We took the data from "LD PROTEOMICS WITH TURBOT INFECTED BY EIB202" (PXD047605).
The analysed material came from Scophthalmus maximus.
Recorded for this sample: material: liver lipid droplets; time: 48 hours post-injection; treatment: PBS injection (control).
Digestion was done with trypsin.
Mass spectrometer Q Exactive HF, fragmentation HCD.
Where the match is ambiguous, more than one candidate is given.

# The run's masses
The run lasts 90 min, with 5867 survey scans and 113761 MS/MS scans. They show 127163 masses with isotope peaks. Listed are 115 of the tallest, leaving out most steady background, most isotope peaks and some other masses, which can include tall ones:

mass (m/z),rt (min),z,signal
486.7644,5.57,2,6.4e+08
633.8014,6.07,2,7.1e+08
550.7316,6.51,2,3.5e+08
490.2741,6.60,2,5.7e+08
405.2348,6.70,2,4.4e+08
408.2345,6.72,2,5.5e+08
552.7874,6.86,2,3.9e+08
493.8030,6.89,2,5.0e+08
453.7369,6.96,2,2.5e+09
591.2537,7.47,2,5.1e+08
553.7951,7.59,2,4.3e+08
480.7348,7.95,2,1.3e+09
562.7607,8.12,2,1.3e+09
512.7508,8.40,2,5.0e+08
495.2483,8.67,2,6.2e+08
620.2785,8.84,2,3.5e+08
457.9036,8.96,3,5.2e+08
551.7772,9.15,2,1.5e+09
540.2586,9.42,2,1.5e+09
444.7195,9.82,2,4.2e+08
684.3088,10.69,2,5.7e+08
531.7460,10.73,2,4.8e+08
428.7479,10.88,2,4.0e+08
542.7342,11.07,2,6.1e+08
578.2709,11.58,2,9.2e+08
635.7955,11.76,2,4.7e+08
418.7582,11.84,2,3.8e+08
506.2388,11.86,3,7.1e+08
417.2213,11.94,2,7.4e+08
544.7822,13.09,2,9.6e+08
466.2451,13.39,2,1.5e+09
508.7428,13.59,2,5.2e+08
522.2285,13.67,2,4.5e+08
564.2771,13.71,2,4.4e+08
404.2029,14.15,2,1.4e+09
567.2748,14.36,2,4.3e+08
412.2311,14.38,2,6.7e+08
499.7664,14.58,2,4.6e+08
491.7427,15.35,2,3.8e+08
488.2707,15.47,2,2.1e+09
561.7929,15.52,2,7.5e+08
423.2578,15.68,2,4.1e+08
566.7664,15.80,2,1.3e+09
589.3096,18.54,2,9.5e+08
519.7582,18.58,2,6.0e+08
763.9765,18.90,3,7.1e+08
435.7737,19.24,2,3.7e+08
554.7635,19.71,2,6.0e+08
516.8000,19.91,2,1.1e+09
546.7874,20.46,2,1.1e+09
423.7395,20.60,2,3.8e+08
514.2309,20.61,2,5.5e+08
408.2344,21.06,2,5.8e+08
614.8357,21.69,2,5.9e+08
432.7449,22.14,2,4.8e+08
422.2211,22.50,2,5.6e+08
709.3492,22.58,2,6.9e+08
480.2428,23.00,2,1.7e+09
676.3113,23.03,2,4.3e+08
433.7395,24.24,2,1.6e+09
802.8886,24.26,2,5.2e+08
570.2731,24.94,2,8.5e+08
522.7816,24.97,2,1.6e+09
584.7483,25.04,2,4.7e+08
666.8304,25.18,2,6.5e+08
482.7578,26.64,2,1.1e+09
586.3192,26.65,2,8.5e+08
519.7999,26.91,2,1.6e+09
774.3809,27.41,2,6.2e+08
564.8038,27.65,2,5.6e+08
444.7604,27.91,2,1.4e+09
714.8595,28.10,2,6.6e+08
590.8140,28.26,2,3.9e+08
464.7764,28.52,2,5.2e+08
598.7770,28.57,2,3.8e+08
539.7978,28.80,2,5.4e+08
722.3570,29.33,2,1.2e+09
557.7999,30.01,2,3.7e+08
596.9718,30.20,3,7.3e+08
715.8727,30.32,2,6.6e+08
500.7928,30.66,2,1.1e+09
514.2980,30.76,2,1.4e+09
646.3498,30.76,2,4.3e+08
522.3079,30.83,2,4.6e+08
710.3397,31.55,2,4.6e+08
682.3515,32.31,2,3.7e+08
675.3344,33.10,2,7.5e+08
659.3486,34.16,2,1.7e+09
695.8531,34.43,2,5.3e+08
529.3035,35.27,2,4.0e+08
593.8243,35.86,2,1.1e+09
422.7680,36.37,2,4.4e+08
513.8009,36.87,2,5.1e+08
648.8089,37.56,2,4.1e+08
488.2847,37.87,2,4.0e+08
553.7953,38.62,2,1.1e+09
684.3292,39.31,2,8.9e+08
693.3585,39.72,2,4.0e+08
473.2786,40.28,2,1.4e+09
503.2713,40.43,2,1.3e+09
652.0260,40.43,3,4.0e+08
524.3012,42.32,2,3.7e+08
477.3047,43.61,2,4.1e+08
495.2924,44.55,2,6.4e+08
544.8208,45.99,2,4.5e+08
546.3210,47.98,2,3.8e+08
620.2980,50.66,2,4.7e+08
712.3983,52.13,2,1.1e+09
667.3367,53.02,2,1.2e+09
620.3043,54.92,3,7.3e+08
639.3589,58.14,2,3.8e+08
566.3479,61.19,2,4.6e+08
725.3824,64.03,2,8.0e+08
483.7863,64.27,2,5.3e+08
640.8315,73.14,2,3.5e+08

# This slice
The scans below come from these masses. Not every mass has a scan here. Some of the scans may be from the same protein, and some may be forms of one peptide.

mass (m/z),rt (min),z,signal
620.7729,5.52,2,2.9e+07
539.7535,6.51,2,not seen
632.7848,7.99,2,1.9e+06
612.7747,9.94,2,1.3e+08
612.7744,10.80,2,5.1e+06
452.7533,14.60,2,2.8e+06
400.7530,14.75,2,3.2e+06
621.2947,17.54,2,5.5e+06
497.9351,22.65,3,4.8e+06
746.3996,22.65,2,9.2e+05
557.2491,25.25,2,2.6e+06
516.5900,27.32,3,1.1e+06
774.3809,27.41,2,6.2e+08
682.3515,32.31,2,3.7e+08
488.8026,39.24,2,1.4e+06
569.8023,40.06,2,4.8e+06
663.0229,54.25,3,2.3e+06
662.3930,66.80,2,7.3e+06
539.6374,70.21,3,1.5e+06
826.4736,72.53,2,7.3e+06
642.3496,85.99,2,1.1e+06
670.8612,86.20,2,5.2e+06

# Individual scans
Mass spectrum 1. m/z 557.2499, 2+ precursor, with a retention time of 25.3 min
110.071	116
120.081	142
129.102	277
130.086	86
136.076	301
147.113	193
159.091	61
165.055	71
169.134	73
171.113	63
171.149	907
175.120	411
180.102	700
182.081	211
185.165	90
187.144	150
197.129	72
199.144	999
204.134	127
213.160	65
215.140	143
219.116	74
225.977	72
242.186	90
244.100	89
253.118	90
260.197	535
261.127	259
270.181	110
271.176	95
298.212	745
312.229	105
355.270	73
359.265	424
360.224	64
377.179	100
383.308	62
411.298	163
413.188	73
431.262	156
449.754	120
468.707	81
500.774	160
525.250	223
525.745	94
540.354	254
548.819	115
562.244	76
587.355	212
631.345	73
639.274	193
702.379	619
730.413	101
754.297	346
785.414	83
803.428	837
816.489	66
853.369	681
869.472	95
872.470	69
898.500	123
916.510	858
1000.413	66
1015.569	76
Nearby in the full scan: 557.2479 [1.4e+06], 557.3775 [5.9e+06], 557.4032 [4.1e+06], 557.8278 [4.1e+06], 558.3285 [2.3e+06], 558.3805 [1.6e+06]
Peak labels: y1 +R at 175.120, y3 +SD at 377.179, y5 +FD at 639.274, y6 +D at 754.297, y7 +V at 853.369, y8 +M[Oxidation] at 1000.413, b2 +LM[Oxidation] at 261.127, b2-CH4SO at 197.129, parent-CH4SO++ at 525.250, imm(F) at 120.081
Call: LM[Oxidation]VDFDSDR, probability 99%
From: protein-glutamine gamma-glutamyltransferase (tgm2l, A0A8D3AMK6)

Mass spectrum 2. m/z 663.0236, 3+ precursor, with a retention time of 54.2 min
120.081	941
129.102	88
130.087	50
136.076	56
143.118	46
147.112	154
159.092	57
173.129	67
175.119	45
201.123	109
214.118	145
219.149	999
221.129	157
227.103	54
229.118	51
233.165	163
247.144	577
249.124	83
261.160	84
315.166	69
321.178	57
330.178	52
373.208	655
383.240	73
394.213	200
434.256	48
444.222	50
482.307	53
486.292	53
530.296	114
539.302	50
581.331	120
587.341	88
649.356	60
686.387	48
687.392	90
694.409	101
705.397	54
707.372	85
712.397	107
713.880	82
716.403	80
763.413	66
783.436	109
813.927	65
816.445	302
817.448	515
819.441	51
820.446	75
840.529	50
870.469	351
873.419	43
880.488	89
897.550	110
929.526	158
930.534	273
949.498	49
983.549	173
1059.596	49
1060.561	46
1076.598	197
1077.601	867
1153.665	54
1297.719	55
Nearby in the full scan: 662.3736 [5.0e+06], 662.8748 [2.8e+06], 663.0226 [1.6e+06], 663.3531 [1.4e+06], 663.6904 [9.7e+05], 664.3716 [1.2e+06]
Peak labels: y1 +K at 147.112, y3 +HV at 383.240, y4 +V at 482.307, y6 +TE at 712.397, y7 +A at 783.436, y8 +S at 870.469, y9 +L at 983.549, y11 +GL at 1153.665, y13 +GS at 1297.719, y13++ at 649.356, y14++ +E at 713.880, y15++ +V at 763.413, y16++ +T at 813.927, b3 +GGV at 214.118, y1-H2O at 129.102, y1-NH3 at 130.087, b5-H2O at 444.222, internal GSGL at 315.166, imm(F) at 120.081
Call: GGVFTVEGSGLLSATEVHVK, probability 99%
From: protein-glutamine gamma-glutamyltransferase (tgm2l, A0A8D3AMK6)
Looks chimeric with: FVFLTQTIPEK, charge 2, m/z 661.87; its peaks: b2 at 247.144, y3 at 373.208, b3 at 394.213, y4 at 486.292, y5 at 587.341, y7 at 816.445, y8 at 929.526, y9 at 1076.598

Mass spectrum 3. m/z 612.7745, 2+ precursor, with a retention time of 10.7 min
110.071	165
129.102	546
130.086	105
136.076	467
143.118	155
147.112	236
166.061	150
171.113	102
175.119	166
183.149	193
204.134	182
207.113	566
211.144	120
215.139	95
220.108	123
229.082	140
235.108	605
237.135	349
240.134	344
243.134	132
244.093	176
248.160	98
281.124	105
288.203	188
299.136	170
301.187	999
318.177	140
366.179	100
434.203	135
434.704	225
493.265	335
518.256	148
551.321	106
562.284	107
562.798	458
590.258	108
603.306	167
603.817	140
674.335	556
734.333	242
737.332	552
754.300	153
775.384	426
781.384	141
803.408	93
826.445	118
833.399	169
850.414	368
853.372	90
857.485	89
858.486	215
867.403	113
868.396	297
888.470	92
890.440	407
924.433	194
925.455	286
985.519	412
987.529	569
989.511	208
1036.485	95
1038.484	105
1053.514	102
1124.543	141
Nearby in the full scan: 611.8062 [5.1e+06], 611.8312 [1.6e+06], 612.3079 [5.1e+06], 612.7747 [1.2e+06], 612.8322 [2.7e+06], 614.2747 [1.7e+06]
Peak labels: y1 +K at 147.112, y2 +T at 248.160, y7 at 737.332, y8 +I at 850.414, y10 +GM at 1038.484, b3 +ADG at 244.093, y1-H2O at 129.102, y1-NH3 at 130.086
Call: ADGMISEASDTK, probability 90%
From: a variant or close relative of ATP synthase subunit alpha (ATP5F1A, A0A2U9CG62)

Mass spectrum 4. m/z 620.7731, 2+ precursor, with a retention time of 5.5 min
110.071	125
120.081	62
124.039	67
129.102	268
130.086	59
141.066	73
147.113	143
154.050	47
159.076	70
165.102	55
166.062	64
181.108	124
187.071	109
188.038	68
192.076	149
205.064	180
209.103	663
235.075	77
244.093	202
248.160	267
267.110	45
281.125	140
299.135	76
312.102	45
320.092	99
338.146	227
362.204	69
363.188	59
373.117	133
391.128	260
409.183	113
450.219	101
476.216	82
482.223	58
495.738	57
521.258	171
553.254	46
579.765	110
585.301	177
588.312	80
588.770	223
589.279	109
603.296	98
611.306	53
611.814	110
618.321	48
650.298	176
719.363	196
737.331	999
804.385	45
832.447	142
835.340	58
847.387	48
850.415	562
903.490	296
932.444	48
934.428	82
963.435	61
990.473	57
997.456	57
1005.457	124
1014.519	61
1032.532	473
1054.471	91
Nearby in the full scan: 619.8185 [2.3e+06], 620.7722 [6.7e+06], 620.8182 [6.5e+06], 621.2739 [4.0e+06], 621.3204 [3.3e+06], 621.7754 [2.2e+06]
Compared with scan 3, this peptide measures about 16.00 Da heavier. The peaks in common include scan 3's b3, y1, y2, y7 and y8. Moved by the same mass: that scan's y10 to 1054.471.
Peak labels: y1 +K at 147.113, y2 +T at 248.160, y3 +D at 363.188, y4 +S at 450.219, y5 +A at 521.258, y6 +E at 650.298, y7 +S at 737.331, y8 +I at 850.415, y9 +M[Oxidation] at 997.456, y10 +G at 1054.471, b2 +AD at 187.071, b3 +G at 244.093, b4 +M[Oxidation] at 391.128, y1-H2O at 129.102, y1-NH3 at 130.086, y10-CH4SO at 990.473, b4-H2O at 373.117, a2 at 159.076, parent-CH4SO++ at 588.770, internal DGM[Oxidation] at 320.092
Call: ADGM[Oxidation]ISEASDTK, probability 99%
From: a variant or close relative of ATP synthase subunit alpha (ATP5F1A, A0A2U9CG62)
Looks chimeric with: AHEALTQQSQK, charge 2, m/z 620.82; its peaks: b2 at 209.103, b3 at 338.146, y3 at 362.204, b4 at 409.183, y5 at 618.321, y6 at 719.363, y7 at 832.447, y8 at 903.490, y9 at 1032.532

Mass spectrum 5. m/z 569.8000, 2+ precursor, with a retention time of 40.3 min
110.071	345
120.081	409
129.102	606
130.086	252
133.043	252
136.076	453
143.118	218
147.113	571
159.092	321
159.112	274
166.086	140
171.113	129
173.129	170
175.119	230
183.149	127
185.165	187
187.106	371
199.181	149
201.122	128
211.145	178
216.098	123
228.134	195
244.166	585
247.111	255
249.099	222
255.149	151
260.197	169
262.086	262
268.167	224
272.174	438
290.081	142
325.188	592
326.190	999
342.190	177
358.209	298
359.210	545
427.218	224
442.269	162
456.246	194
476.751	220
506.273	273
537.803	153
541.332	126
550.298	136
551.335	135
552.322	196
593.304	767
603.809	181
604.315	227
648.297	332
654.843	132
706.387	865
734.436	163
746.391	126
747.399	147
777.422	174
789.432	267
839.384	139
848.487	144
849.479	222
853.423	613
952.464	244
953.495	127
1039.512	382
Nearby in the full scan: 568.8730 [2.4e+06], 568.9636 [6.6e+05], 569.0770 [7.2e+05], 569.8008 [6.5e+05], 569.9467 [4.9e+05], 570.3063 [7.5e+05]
Peak labels: y1 +R at 175.119, y2 +P at 272.174, y3 +S at 359.210, y4 +F at 506.273, y5 +S at 593.304, y6 +L at 706.387, y7 +M[Oxidation] at 853.423, y7++ at 427.218, y8++ +V at 476.751, y9 +S at 1039.512, b2 +VS at 187.106, y2-NH3 at 255.149, y7-CH4SO at 789.432, b3-H2O at 268.167, a2 at 159.112, parent-CH4SO++ at 537.803, imm(F) at 120.081
Call: VSVM[Oxidation]LSFSPR, probability 99%
From: protein-glutamine gamma-glutamyltransferase (tgm2l, A0A8D3AMK6)

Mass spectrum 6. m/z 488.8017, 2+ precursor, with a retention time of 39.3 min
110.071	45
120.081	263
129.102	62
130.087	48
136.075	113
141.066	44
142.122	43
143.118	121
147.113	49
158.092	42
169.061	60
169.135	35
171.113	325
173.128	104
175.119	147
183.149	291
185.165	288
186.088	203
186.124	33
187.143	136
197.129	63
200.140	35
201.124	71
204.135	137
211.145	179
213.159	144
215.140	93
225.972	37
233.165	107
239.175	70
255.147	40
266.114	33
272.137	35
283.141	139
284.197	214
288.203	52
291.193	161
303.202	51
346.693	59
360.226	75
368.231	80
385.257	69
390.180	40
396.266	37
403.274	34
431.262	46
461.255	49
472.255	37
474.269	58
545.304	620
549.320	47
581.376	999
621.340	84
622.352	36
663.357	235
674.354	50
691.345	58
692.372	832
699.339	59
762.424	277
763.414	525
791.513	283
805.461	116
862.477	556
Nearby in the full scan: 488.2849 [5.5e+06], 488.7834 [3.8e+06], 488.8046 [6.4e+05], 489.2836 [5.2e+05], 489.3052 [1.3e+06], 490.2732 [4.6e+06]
Peak labels: y1 +R at 175.119, y2 +L at 288.203, y3 +P at 385.257, y5 +PV at 581.376, y5++ at 291.193, y7 +PL at 791.513, y7++ at 396.266, b2 +AN at 186.088, b3 +P at 283.141, y3-NH3 at 368.231, b2-NH3 at 169.061, b3-NH3 at 266.114, a2 at 158.092, a3 at 255.147
Call: ANPLPVPLR, probability 99%
From: protein-glutamine gamma-glutamyltransferase (tgm2l, A0A8D3AMK6)

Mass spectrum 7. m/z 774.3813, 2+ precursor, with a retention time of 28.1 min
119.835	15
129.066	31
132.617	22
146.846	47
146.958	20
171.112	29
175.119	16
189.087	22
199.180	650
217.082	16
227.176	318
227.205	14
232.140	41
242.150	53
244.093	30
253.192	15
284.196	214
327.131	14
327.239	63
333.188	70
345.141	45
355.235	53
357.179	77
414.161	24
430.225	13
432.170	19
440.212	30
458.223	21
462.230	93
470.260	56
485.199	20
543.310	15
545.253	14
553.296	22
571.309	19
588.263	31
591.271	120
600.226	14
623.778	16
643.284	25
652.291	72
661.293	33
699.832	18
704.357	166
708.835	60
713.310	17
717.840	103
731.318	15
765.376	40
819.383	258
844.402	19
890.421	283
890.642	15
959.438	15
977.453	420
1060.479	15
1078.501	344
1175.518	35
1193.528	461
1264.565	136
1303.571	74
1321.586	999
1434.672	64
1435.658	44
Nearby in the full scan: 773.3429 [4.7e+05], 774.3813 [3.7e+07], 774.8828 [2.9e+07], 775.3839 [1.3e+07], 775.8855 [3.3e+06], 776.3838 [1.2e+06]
Peak labels: y1 +R at 175.119, y2 +G at 232.140, y3 +T at 333.188, y4 +E at 462.230, y5 +E at 591.271, y6 +L at 704.357, y7 +D at 819.383, y8 +A at 890.421, y9 +S at 977.453, y10 +T at 1078.501, y11 +D at 1193.528, y12 +A at 1264.565, y13 +G at 1321.586, y13++ at 661.293, y14 +L at 1434.672, y14++ at 717.840, b2 +IL at 227.176, b3 +G at 284.196, b4 +A at 355.235, b5 +D at 470.260, b6 +T at 571.309, b9 +SAD at 844.402, y9-H2O at 959.438, y11-H2O at 1175.518, y11-H2O++ at 588.263, y12-H2O++ at 623.778, y13-H2O at 1303.571, y13-H2O++ at 652.291, y14-H2O++ at 708.835, b6-H2O at 553.296, a2 at 199.180, a4 at 327.239, a6 at 543.310, parent-H2O++ at 765.376, internal GA at 129.066, internal LG at 171.112, internal TS at 189.087, internal DT at 217.082, internal LGA at 242.150, internal GAD at 244.093, internal GADT at 345.141, internal LGAD at 357.179
Call: ILGADTSADLEETGR, probability 99%
From: ATP synthase subunit alpha (ATP5F1A, A0A2U9CG62)

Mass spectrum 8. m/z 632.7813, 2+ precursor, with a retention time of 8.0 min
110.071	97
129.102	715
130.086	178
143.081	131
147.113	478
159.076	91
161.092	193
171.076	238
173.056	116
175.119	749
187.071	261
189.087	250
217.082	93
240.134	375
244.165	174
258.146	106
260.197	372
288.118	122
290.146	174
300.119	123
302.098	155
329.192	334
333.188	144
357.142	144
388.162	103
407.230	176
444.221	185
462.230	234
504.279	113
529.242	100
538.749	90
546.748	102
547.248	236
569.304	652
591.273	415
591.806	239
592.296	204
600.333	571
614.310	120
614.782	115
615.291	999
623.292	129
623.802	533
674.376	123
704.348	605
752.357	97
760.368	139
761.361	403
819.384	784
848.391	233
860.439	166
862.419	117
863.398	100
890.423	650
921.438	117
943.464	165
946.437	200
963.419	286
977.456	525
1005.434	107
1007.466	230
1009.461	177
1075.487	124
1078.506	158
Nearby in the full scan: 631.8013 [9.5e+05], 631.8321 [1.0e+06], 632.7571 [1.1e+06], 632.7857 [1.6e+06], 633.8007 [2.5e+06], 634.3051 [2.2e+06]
Relative to scan 7, this peptide measures about 283.20 Da lighter. Shared peaks include scan 7's y1, y3, y4, y5, y7, y8, y9 and y10.
Peak labels: y1 +R at 175.119, y3 +TG at 333.188, y4 +E at 462.230, y5 +E at 591.273, y7 +DL at 819.384, y8 +A at 890.423, y9 +S at 977.456, y10 +T at 1078.506, b2 +AD at 187.071, b3 +T at 288.118, y4-H2O at 444.221, b4-H2O at 357.142, a2 at 159.076
Call: ADTSADLEETGR, probability 90%
From: ATP synthase subunit alpha (ATP5F1A, A0A2U9CG62)

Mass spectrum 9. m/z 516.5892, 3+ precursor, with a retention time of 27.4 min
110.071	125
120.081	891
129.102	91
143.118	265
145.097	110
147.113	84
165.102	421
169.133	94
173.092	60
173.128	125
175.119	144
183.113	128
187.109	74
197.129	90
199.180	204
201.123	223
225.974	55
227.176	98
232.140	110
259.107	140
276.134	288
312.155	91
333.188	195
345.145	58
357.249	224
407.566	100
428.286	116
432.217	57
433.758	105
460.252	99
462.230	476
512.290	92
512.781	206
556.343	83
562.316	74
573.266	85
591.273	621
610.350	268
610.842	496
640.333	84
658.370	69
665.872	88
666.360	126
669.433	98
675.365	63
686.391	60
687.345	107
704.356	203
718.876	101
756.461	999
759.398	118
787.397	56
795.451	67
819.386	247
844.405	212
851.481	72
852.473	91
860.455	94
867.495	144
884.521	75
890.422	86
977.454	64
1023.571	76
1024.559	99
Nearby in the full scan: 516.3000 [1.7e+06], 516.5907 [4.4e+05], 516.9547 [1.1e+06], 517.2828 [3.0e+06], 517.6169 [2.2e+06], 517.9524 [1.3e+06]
Same neutral mass as scan 7, at another charge. Shared peaks include scan 7's y2, y3, y4, y5, y6, y7, y8 and y9.
Peak labels: y1 +R at 175.119, y2 +G at 232.140, y3 +T at 333.188, y4 +E at 462.230, y5 +E at 591.273, y6 +L at 704.356, y7 +D at 819.386, y8 +A at 890.422, y9 +S at 977.454, b2 +IL at 227.176, b9 at 844.405, y5-H2O at 573.266, b7-H2O at 640.333, a2 at 199.180
Call: ILGADTSADLEETGR, probability 99%
From: ATP synthase subunit alpha (ATP5F1A, A0A2U9CG62)
Looks chimeric with: FQSLQAPLK, charge 2, m/z 516.30; its peaks: y1 at 147.113, b2 at 276.134, y3 at 357.249, y4 at 428.286, y5 at 556.343, y6 at 669.433, y7 at 756.461, y8 at 884.521

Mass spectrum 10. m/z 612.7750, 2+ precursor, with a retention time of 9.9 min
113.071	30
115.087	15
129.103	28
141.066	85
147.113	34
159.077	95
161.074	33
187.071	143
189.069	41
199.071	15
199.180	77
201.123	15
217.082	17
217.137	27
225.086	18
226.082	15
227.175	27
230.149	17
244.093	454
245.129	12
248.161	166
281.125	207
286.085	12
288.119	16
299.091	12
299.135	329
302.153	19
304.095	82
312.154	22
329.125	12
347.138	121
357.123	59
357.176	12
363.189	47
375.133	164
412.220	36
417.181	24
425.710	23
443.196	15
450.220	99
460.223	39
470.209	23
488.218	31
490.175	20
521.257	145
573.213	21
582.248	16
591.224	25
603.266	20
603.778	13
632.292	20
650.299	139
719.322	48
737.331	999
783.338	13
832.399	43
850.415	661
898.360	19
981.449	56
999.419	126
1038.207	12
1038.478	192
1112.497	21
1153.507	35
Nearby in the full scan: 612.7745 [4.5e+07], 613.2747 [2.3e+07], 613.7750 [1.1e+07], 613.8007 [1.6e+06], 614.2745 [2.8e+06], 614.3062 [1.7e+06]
Same precursor as scan 3. Shared peaks include scan 3's b3, y1, y2, y7, y8 and y10.
Peak labels: y1 +K at 147.113, y2 +T at 248.161, y3 +D at 363.189, y4 +S at 450.220, y5 +A at 521.257, y6 +E at 650.299, y7 +S at 737.331, y8 +I at 850.415, y8++ at 425.710, y9 +M at 981.449, y10 +G at 1038.478, y11 +D at 1153.507, b2 +AD at 187.071, b3 +G at 244.093, b4 +M at 375.133, b5 +I at 488.218, y1-H2O at 129.103, y2-H2O at 230.149, y6-H2O at 632.292, y7-H2O at 719.322, y8-H2O at 832.399, b3-H2O at 226.082, b4-H2O at 357.123, b5-H2O at 470.209, a2 at 159.077, a4 at 347.138, a5 at 460.223, internal GM-CO at 161.074, internal GM at 189.069, internal SE-H2O at 199.071, internal IS at 201.123, internal SE at 217.082, internal SEA at 288.119, internal GMI at 302.153, internal DGM at 304.095, internal DGMI at 417.181
Call: ADGMISEASDTK, probability 99%
From: a variant or close relative of ATP synthase subunit alpha (ATP5F1A, A0A2U9CG62)

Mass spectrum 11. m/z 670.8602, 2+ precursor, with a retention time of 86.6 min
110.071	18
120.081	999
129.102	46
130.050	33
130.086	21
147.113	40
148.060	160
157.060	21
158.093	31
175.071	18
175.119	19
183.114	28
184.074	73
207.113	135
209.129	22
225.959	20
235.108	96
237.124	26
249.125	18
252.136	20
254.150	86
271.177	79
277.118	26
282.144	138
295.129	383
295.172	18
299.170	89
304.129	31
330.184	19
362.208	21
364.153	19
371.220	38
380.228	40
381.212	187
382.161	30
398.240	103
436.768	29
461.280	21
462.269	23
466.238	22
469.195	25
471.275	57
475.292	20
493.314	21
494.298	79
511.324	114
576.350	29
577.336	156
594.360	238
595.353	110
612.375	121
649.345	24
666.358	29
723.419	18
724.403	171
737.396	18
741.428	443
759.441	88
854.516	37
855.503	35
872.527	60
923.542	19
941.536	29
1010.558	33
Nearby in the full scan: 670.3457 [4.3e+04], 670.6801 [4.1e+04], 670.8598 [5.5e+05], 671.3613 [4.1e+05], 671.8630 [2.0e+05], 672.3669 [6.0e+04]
Peak labels: y1 +E at 148.060, y2 +F at 295.129, y3 +S at 382.161, y4 +S at 469.195, b2 +[Carbamidomethyl]-QI at 299.170, b3 +V at 398.240, b4 +L at 511.324, b5 +T at 612.375, b6 +F at 759.441, b7 +L at 872.527, y1-H2O at 130.050, y2-H2O at 277.118, y3-H2O at 364.153, b2-NH3 at 282.144, b3-H2O at 380.228, b3-NH3 at 381.212, b4-H2O at 493.314, b4-NH3 at 494.298, b5-H2O at 594.360, b5-NH3 at 595.353, b6-H2O at 741.428, b7-H2O at 854.516, b7-NH3 at 855.503, b8-H2O at 941.536, a1 at 158.093, a2 at 271.177, internal SS-H2O at 157.060, internal SS at 175.071, internal SF-CO at 207.113, internal SF at 235.108, internal TF at 249.125, internal LTF at 362.208, internal VLTF at 461.280, internal LTFL at 475.292, imm(F) at 120.081
Call: [Carbamidomethyl]-QIVLTFLSSFE, probability 45% or anything else, probability 55%
From: a variant or close relative of ATP synthase subunit alpha (ATP5F1A, A0A2U9CG62), if the peptide is right

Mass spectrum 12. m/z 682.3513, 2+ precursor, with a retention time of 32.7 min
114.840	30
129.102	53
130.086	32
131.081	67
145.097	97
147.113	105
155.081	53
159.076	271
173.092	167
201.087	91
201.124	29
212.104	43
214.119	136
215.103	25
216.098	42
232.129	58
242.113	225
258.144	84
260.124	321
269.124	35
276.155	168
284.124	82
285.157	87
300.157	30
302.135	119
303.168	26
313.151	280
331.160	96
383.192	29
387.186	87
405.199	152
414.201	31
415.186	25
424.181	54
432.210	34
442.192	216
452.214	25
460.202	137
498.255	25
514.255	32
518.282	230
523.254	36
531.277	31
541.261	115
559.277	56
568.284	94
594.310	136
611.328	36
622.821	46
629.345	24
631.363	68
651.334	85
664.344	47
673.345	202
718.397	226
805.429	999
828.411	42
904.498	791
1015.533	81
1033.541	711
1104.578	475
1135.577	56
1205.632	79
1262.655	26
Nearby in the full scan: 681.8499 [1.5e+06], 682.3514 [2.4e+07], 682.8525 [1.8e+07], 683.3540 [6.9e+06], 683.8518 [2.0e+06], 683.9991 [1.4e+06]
Peak labels: y1 +K at 147.113, y2 +E at 276.155, y3 +E at 405.199, y4 +L at 518.282, y5 +I at 631.363, y6 +S at 718.397, y7 +S at 805.429, y8 +V at 904.498, y9 +E at 1033.541, y10 +A at 1104.578, y11 +T at 1205.632, y12 +G at 1262.655, b2 +TG at 159.076, b3 +T at 260.124, b4 +A at 331.160, b5 +E at 460.202, b6 +V at 559.277, y1-H2O at 129.102, y1-NH3 at 130.086, y2-H2O at 258.144, y3-H2O at 387.186, y9-H2O at 1015.533, y11-H2O++ at 594.310, y12-H2O++ at 622.821, b3-H2O at 242.113, b4-H2O at 313.151, b5-H2O at 442.192, b6-H2O at 541.261, b9-H2O at 828.411, a2 at 131.081, a3 at 232.129, a4 at 303.168, a5 at 432.210, a6 at 531.277, parent-H2O++ at 673.345, internal TA-CO at 145.097, internal TA-H2O at 155.081, internal TA at 173.092, internal AE at 201.087, internal SI at 201.124, internal TAE-H2O at 284.124, internal AEV at 300.157, internal TAE at 302.135
Call: TGTAEVSSILEEK, probability 99%
From: ATP synthase subunit alpha (ATP5F1A, A0A2U9CG62)

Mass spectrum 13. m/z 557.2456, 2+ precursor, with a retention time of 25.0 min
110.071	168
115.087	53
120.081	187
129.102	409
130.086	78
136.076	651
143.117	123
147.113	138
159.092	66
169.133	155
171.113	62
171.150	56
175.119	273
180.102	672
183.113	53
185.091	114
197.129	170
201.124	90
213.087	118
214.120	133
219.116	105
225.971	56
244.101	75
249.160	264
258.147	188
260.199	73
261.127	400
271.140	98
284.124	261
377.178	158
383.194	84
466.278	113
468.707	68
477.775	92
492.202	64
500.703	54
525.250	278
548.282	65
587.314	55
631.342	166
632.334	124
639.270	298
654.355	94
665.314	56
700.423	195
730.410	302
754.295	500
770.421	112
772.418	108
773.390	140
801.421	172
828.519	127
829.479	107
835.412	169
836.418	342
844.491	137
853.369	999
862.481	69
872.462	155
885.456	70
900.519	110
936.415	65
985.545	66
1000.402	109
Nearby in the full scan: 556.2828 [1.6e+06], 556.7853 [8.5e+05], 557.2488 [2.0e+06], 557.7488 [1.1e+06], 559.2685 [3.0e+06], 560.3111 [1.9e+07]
The same precursor as scan 1 and at about the same time. Recurring here: that scan's b2, y1, y3, y5, y6, y7 and y8.
Peak labels: y1 +R at 175.119, y3 +SD at 377.178, y4 +D at 492.202, y5 +F at 639.270, y6 +D at 754.295, y7 +V at 853.369, y8 +M[Oxidation] at 1000.402, y8++ at 500.703, b2 +LM[Oxidation] at 261.127, y8-CH4SO++ at 468.707, b2-CH4SO at 197.129, parent-CH4SO++ at 525.250, imm(F) at 120.081
Call: LM[Oxidation]VDFDSDR, probability 99%
From: protein-glutamine gamma-glutamyltransferase (tgm2l, A0A8D3AMK6)
Looks chimeric with: DPAVVGELANK, charge 2, m/z 556.80; its peaks: y1 at 147.113, b2 at 213.087, b3 at 284.124, b4 at 383.194, y6 at 631.342, y7 at 730.410, y8 at 829.479, y9 at 900.519

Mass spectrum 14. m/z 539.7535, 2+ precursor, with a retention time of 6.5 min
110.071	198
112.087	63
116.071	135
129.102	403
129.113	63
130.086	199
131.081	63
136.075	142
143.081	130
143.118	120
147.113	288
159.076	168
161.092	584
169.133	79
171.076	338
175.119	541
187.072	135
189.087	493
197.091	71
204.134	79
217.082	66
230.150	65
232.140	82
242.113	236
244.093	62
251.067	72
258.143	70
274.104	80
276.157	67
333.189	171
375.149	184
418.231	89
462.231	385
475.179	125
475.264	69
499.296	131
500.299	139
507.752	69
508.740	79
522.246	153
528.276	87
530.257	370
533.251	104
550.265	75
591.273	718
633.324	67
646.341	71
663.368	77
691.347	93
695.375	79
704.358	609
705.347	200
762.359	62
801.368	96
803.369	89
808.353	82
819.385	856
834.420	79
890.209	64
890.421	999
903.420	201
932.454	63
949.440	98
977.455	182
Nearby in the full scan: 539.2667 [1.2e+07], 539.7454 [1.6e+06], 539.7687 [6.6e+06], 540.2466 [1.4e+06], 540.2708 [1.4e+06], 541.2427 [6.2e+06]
Relative to scan 8, this peptide measures about 186.06 Da lighter. Recurring here: scan 8's y1, y3, y4, y5, y7, y8 and y9.
Peak labels: y1 +R at 175.119, y2 +G at 232.140, y3 +T at 333.189, y4 +E at 462.231, y5 +E at 591.273, y6 +L at 704.358, y7 +D at 819.385, y8 +A at 890.421, y9 +S at 977.455, b2 +TS at 189.087, b4 +AD at 375.149, y7-H2O at 801.368, b2-H2O at 171.076, b3-H2O at 242.113, a2 at 161.092, internal SA-CO at 131.081, internal SA at 159.076, internal AD at 187.072, internal SAD at 274.104, imm(R-NH3) at 112.087, imm(R) at 129.113
Call: TSADLEETGR, probability 99%
From: ATP synthase subunit alpha (ATP5F1A, A0A2U9CG62)

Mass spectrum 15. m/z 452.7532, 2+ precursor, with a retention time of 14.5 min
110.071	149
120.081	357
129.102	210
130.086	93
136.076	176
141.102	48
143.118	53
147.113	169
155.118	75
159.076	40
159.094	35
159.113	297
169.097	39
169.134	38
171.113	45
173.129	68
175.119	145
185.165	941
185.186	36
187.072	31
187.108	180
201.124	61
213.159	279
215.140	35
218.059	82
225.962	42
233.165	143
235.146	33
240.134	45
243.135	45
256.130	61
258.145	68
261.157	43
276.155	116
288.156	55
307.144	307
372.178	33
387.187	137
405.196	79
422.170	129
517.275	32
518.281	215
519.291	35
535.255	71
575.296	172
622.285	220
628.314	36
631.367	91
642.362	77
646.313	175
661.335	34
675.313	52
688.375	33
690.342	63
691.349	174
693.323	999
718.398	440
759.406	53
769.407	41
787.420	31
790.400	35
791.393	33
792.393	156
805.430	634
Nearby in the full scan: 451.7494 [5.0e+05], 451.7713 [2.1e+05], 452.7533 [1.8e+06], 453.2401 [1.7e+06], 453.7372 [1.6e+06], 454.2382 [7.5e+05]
Compared with scan 12, the neutral mass is about 459.20 Da lighter. Recurring here: that scan's y1, y2, y3, y4, y5, y6 and y7.
Peak labels: y1 +K at 147.113, y2 +E at 276.155, y3 +E at 405.196, y4 +L at 518.281, y5 +I at 631.367, y6 +S at 718.398, y7 +S at 805.430, b2 +VS at 187.108, y1-H2O at 129.102, y1-NH3 at 130.086, y2-H2O at 258.145, y3-H2O at 387.187, y7-H2O at 787.420, b2-H2O at 169.097, b3-H2O at 256.130, a2 at 159.113, internal SSI at 288.156, internal LEE at 372.178
Call: VSSILEEK, probability 99%
From: ATP synthase subunit alpha (ATP5F1A, A0A2U9CG62)

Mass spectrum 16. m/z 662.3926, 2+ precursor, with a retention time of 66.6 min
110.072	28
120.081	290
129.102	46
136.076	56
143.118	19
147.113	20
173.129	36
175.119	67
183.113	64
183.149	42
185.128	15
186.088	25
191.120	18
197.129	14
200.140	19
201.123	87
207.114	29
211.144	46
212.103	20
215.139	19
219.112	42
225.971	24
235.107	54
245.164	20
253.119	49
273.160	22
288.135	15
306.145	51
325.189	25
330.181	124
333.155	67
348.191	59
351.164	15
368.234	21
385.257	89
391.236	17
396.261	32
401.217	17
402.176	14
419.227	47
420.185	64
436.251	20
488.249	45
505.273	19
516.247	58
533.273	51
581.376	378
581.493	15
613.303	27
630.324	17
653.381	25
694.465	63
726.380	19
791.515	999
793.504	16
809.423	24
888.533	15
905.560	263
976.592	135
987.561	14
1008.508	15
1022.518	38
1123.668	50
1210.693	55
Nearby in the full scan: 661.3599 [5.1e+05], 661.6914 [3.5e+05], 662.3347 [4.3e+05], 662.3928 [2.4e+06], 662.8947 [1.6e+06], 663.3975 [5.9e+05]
Compared with scan 6, the neutral mass is about 347.18 Da heavier. Recurring here: that scan's y1, y3, y5, y7 and y7++. Shifted by that mass: that scan's b2 to 533.273 (b5 here), b3 to 630.324 (b6 here).
Peak labels: y1 +R at 175.119, y3 +PL at 385.257, y5 +PV at 581.376, y6 +L at 694.465, y7 +P at 791.515, y7++ at 396.261, y8 +N at 905.560, y9 +A at 976.592, y10 +F at 1123.668, y11 +S at 1210.693, b2 +IS at 201.123, b3 +F at 348.191, b4 +A at 419.227, b5 +N at 533.273, b6 +P at 630.324, y3-NH3 at 368.234, y8-NH3 at 888.533, b2-H2O at 183.113, b3-H2O at 330.181, b4-H2O at 401.217, b5-NH3 at 516.247, b6-NH3 at 613.303, b7-NH3 at 726.380, a2 at 173.129, a4 at 391.236, parent-H2O++ at 653.381, internal PL-CO at 183.149, internal AN at 186.088, internal FA-CO at 191.120, internal PV at 197.129, internal SF-CO at 207.114, internal PL at 211.144, internal NP at 212.103, internal FA at 219.112, internal SF at 235.107, internal SFA-H2O at 288.135, internal SFA at 306.145, internal NPL at 325.189, internal FAN at 333.155, internal SFAN at 420.185, imm(F) at 120.081
Call: ISFANPLPVPLR, probability 99%
From: protein-glutamine gamma-glutamyltransferase (tgm2l, A0A8D3AMK6)

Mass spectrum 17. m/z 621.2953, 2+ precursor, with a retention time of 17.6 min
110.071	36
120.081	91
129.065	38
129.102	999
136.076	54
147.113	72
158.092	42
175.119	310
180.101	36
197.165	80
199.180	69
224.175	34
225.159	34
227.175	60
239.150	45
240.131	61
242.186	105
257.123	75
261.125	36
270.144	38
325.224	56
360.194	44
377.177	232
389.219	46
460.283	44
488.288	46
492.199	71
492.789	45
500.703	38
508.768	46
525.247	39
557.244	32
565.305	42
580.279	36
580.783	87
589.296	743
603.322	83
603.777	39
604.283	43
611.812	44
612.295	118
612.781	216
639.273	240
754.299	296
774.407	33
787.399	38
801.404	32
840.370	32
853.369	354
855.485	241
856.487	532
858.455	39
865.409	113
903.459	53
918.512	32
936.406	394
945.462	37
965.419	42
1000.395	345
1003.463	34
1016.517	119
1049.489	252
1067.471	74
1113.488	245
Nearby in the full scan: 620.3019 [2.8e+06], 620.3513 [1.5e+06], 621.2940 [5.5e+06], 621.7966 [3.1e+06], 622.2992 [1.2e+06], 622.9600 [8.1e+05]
Compared with scan 1, this peptide measures about 128.09 Da heavier. Recurring here: scan 1's y1, y3, y5, y6, y7 and y8. Moved by the same mass: scan 1's b2 to 389.219 (b3 here).
Peak labels: y1 +R at 175.119, y3 +SD at 377.177, y4 +D at 492.199, y5 +F at 639.273, y6 +D at 754.299, y7 +V at 853.369, y8 +M[Oxidation] at 1000.395, y8++ at 500.703, y9 +L at 1113.488, y9++ at 557.244, b2 +KL at 242.186, b3 +M[Oxidation] at 389.219, b4 +V at 488.288, b5 +D at 603.322, b7 +FD at 865.409, b9 +SD at 1067.471, y1-NH3 at 158.092, y8-CH4SO at 936.406, y9-CH4SO at 1049.489, y9-CH4SO++ at 525.247, b2-H2O at 224.175, b2-NH3 at 225.159, b3-CH4SO at 325.224, parent-CH4SO++ at 589.296, parent-H2O++ at 612.295, parent-NH3++ at 612.781, internal LM[Oxidation]V at 360.194, imm(F) at 120.081
Call: KLM[Oxidation]VDFDSDR, probability 99%
From: protein-glutamine gamma-glutamyltransferase (tgm2l, A0A8D3AMK6)

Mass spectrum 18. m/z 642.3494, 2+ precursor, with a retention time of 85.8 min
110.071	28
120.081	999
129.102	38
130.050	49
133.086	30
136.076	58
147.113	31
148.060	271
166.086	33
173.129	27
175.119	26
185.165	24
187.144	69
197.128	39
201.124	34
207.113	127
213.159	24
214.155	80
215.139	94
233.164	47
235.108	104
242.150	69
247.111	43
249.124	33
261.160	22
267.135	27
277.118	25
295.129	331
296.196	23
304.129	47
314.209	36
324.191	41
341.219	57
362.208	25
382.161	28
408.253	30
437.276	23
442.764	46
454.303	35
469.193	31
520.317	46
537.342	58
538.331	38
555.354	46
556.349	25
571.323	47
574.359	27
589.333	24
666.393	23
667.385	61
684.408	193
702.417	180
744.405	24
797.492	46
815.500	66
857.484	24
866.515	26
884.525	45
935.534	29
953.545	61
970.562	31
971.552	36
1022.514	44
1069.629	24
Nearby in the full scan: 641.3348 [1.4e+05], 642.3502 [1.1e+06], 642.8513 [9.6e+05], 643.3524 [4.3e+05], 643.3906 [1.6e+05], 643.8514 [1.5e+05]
Peak labels: y1 +E at 148.060, y2 +F at 295.129, y3 +S at 382.161, y4 +S at 469.193, b2 +QI at 242.150, b3 +V at 341.219, b4 +L at 454.303, b5 +T at 555.354, b6 +F at 702.417, b7 +L at 815.500, y1-H2O at 130.050, y2-H2O at 277.118, b3-NH3 at 324.191, b4-NH3 at 437.276, b5-H2O at 537.342, b6-H2O at 684.408, b7-H2O at 797.492, b8-H2O at 884.525, b9-H2O at 971.552, a2 at 214.155, internal LS-CO at 173.129, internal IV-CO at 185.165, internal LT-CO at 187.144, internal LT-H2O at 197.128, internal LS at 201.124, internal SF-CO at 207.113, internal IV at 213.159, internal LT at 215.139, internal FL-CO at 233.164, internal SF at 235.108, internal TF at 249.124, internal FL at 261.160, internal VLT-H2O at 296.196, internal VLT at 314.209, internal LTF at 362.208, imm(F) at 120.081
Call: QIVLTFLSSFE, probability 99%
From: a variant or close relative of ATP synthase subunit alpha (ATP5F1A, A0A2U9CG62)

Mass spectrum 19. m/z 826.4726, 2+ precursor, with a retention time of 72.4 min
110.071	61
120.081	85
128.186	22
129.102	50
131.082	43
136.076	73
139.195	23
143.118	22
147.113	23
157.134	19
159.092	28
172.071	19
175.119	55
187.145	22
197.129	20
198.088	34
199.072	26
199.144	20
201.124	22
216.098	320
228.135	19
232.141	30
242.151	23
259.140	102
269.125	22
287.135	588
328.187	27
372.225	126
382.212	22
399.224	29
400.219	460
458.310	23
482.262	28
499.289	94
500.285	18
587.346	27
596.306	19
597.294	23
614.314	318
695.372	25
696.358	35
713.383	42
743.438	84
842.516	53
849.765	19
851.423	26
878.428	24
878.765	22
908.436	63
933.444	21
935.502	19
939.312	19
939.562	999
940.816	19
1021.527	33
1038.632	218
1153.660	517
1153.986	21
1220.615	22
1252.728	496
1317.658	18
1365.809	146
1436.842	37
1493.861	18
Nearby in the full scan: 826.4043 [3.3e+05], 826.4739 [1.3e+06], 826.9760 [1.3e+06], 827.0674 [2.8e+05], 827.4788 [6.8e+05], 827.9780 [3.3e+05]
Peak labels: y1 +R at 175.119, y2 +G at 232.141, y4 +LL at 458.310, y5 +E at 587.346, y7 +GV at 743.438, y8 +V at 842.516, y9 +P at 939.562, y10 +V at 1038.632, y11 +D at 1153.660, y12 +V at 1252.728, y13 +I at 1365.809, y14 +A at 1436.842, y15 +G at 1493.861, b2 +[Carbamidomethyl]-TG at 216.098, b3 +A at 287.135, b4 +I at 400.219, b5 +V at 499.289, b6 +D at 614.314, b7 +V at 713.383, b2-H2O at 198.088, b3-H2O at 269.125, b4-H2O at 382.212, b6-H2O at 596.306, b7-H2O at 695.372, a1 at 131.082, a3 at 259.140, a4 at 372.225, internal VP at 197.129, internal GAI at 242.151, internal IVD at 328.187, internal AIVD at 399.224, internal PVGVE at 482.262
Call: [Carbamidomethyl]-TGAIVDVPVGVELLGR, probability 80% or anything else, probability 20%
From: ATP synthase subunit alpha (ATP5F1A, A0A2U9CG62), if the peptide is right

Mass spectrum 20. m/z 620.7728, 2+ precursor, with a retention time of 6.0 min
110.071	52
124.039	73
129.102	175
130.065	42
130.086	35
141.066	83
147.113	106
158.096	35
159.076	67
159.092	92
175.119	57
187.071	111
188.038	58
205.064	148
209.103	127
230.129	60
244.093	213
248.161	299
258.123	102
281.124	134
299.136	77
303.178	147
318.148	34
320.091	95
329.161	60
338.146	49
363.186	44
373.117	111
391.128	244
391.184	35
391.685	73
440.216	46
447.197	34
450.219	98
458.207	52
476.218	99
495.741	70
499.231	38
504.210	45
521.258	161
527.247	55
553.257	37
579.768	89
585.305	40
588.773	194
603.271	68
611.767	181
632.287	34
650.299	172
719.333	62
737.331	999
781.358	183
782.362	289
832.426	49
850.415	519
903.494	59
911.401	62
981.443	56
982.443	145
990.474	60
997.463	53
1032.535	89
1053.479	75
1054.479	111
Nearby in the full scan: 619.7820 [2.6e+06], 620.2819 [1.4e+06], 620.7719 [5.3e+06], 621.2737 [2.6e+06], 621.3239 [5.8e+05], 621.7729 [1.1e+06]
The same precursor as scan 4. Recurring here: scan 4's y2, y3, y4, y5, y6, y7, y8 and y10.
Peak labels: y1 +K at 147.113, y2 +T at 248.161, y3 +D at 363.186, y4 +S at 450.219, y5 +A at 521.258, y6 +E at 650.299, y7 +S at 737.331, y8 +I at 850.415, y9++ +M[Oxidation] at 499.231, y10 +G at 1054.479, b2 +AD at 187.071, b3 +G at 244.093, b4 +M[Oxidation] at 391.128, b5 +I at 504.210, y1-H2O at 129.102, y1-NH3 at 130.086, y6-H2O at 632.287, y10-CH4SO at 990.474, b4-H2O at 373.117, b5-CH4SO at 440.216, b6-CH4SO at 527.247, a2 at 159.076, a5 at 476.218, parent-CH4SO++ at 588.773, parent-H2O++ at 611.767, internal GM[Oxidation] at 205.064, internal GM[Oxidation]I at 318.148, internal DGM[Oxidation] at 320.091
Call: ADGM[Oxidation]ISEASDTK, probability 99%
From: a variant or close relative of ATP synthase subunit alpha (ATP5F1A, A0A2U9CG62)
Looks chimeric with: WAAEPEHDQR, charge 2, m/z 619.78; its peaks: y1 at 175.119, b2 at 258.123, y2 at 303.178, b3 at 329.161, b4 at 458.207, y6 at 781.358, y8 at 981.443

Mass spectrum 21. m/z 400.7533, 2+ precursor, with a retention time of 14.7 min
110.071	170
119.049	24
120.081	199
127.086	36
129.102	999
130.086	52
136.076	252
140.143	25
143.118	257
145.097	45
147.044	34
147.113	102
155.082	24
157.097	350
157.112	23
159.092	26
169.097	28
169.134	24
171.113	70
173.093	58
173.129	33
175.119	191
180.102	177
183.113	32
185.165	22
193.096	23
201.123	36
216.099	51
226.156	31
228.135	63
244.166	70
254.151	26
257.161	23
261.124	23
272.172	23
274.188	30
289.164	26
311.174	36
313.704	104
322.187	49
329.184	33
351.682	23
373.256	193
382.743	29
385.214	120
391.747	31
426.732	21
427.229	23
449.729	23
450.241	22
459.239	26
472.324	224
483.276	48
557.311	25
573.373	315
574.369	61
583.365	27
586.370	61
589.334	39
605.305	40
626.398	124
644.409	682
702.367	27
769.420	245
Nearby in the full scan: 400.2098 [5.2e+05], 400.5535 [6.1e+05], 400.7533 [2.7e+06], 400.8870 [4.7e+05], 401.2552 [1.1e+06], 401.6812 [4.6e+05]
Peak labels: y1 +R at 175.119, y2 +V at 274.188, y3 +V at 373.256, y4 +V at 472.324, y5 +T at 573.373, y6 +A at 644.409, b2 +GV at 157.097, b3 +A at 228.135, b4 +T at 329.184, y2-NH3 at 257.161, y6-H2O++ at 313.704, b4-H2O at 311.174, a2 at 129.102, parent-H2O++ at 391.747, internal VA-CO at 143.118, internal AT-CO at 145.097, internal AT-H2O at 155.082, internal VA at 171.113, internal AT at 173.093, internal TV-CO at 173.129, internal TV-H2O at 183.113, internal TV at 201.123
Call: GVATVVVR, probability 99%
From: protein-glutamine gamma-glutamyltransferase (tgm2l, A0A8D3AMK6)

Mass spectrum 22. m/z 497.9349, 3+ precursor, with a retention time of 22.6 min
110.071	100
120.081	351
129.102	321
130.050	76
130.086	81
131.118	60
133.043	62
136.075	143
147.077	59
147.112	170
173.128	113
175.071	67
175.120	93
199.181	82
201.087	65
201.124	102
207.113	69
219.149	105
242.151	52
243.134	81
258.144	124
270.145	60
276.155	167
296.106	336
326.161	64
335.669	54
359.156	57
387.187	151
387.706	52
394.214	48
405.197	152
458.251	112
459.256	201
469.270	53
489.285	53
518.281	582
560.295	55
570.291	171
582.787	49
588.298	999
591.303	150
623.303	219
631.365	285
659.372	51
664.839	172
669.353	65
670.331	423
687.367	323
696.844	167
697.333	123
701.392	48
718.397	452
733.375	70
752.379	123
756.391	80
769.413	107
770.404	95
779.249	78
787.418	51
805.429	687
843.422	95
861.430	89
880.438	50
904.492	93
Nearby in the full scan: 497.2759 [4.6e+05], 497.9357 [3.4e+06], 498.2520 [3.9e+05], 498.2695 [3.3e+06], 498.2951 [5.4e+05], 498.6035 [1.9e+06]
Relative to scan 12, this peptide measures about 128.09 Da heavier. Recurring here: scan 12's y1, y2, y3, y4, y5, y6, y7 and y8. Shifted by that mass: scan 12's b4 to 459.256 (b5 here), b5 to 588.298 (b6 here), b6 to 687.367 (b7 here).
Peak labels: y1 +K at 147.112, y2 +E at 276.155, y3 +E at 405.197, y4 +L at 518.281, y5 +I at 631.365, y6 +S at 718.397, y7 +S at 805.429, y8 +V at 904.492, b5 at 459.256, b6 +E at 588.298, b7 +V at 687.367, b8++ +S at 387.706, b9 +S at 861.430, y1-H2O at 129.102, y1-NH3 at 130.086, y2-H2O at 258.144, y3-H2O at 387.187, y7-H2O at 787.418, y7-H2O++ at 394.214, b3-NH3 at 270.145, b6-H2O at 570.291, b7-H2O at 669.353, b7-NH3++ at 335.669, b8-H2O at 756.391, b9-H2O at 843.422, a7 at 659.372, internal SS-CO at 147.077, internal SI-CO at 173.128, internal SS at 175.071, internal AE at 201.087, internal SI at 201.124, internal LE at 243.134, internal GTAE at 359.156
Call: KTGTAEVSSILEEK, probability 99%
From: ATP synthase subunit alpha (ATP5F1A, A0A2U9CG62)

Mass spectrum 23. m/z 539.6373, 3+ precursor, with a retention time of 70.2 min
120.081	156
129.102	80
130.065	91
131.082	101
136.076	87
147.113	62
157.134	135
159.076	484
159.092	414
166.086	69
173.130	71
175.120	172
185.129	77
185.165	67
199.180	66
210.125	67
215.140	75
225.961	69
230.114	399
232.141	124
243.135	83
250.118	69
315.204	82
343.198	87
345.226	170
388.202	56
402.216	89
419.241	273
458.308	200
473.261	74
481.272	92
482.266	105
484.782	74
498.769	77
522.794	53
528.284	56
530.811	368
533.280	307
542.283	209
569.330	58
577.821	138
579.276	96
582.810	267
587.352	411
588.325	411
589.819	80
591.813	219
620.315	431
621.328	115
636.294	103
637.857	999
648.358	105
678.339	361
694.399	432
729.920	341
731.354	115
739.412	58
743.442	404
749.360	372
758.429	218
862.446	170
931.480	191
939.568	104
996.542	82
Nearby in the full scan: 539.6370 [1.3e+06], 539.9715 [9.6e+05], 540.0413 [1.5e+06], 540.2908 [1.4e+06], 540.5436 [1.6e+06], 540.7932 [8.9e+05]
Peak labels: y1 +R at 175.120, y2 +G at 232.141, y3 +L at 345.226, y4 +L at 458.308, y5 +E at 587.352, y7 +GV at 743.442, y9 +PV at 939.568, y11++ +D[Cation:Na]V at 588.325, y12++ +V at 637.857, y13++ +I at 694.399, y14++ +A at 729.920, y15++ +G at 758.429, b2 +TG at 159.076, b3 +A at 230.114, b4 +I at 343.198, b6 +VD[Cation:Na] at 579.276, b7 +V at 678.339, b10 +PVG at 931.480, a2 at 131.082, a4 at 315.204, internal AI-CO at 157.134, internal AI at 185.129, internal EL-CO at 215.140, internal EL at 243.135
Call: TGAIVDVPVGVELLGR with a sodium ion in place of a proton (+21.982 Da); the site is not settled, probability 90%
From: ATP synthase subunit alpha (ATP5F1A, A0A2U9CG62)

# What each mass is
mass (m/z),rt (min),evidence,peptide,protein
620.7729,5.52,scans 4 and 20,ADGM[Oxidation]ISEASDTK,a variant or close relative of ATP5F1A
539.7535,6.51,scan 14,TSADLEETGR,ATP5F1A
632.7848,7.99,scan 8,ADTSADLEETGR,ATP5F1A
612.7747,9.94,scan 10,ADGMISEASDTK,a variant or close relative of ATP5F1A
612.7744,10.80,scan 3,ADGMISEASDTK,a variant or close relative of ATP5F1A
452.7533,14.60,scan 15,VSSILEEK,ATP5F1A
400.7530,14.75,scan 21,GVATVVVR,tgm2l
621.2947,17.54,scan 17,KLM[Oxidation]VDFDSDR,tgm2l
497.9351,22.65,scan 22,KTGTAEVSSILEEK,ATP5F1A
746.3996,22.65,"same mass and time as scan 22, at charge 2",KTGTAEVSSILEEK,ATP5F1A
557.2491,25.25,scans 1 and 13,LM[Oxidation]VDFDSDR,tgm2l
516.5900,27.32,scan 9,ILGADTSADLEETGR,ATP5F1A
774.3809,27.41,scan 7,ILGADTSADLEETGR,ATP5F1A
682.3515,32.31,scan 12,TGTAEVSSILEEK,ATP5F1A
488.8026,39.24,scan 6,ANPLPVPLR,tgm2l
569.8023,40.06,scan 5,VSVM[Oxidation]LSFSPR,tgm2l
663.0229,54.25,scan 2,GGVFTVEGSGLLSATEVHVK,tgm2l
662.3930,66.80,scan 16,ISFANPLPVPLR,tgm2l
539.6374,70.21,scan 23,"TGAIVDVPVGVELLGR, carrying a sodium ion in place of a proton (+21.982 Da) at an undetermined site",ATP5F1A
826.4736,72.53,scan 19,[Carbamidomethyl]-TGAIVDVPVGVELLGR (uncertain),"ATP5F1A, if the peptide is right"
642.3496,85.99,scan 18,QIVLTFLSSFE,a variant or close relative of ATP5F1A
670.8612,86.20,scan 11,[Carbamidomethyl]-QIVLTFLSSFE (only a guess),"a variant or close relative of ATP5F1A, if the peptide is right"

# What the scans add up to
- Scans 1, 2, 5, 6, 13, 16, 17 and 21: 7 peptides of protein-glutamine gamma-glutamyltransferase (tgm2l, A0A8D3AMK6). These scans cover residues 614-645, 654-663, 669-678 and 684-691 of its 700 residues.
- Scans 3, 4, 7, 8, 9, 10, 12, 14, 15, 18, 20, 22 and 23: 9 peptides of ATP synthase subunit alpha (ATP5F1A, A0A2U9CG62) or of its close relatives. Scans 11 and 19 may belong here too.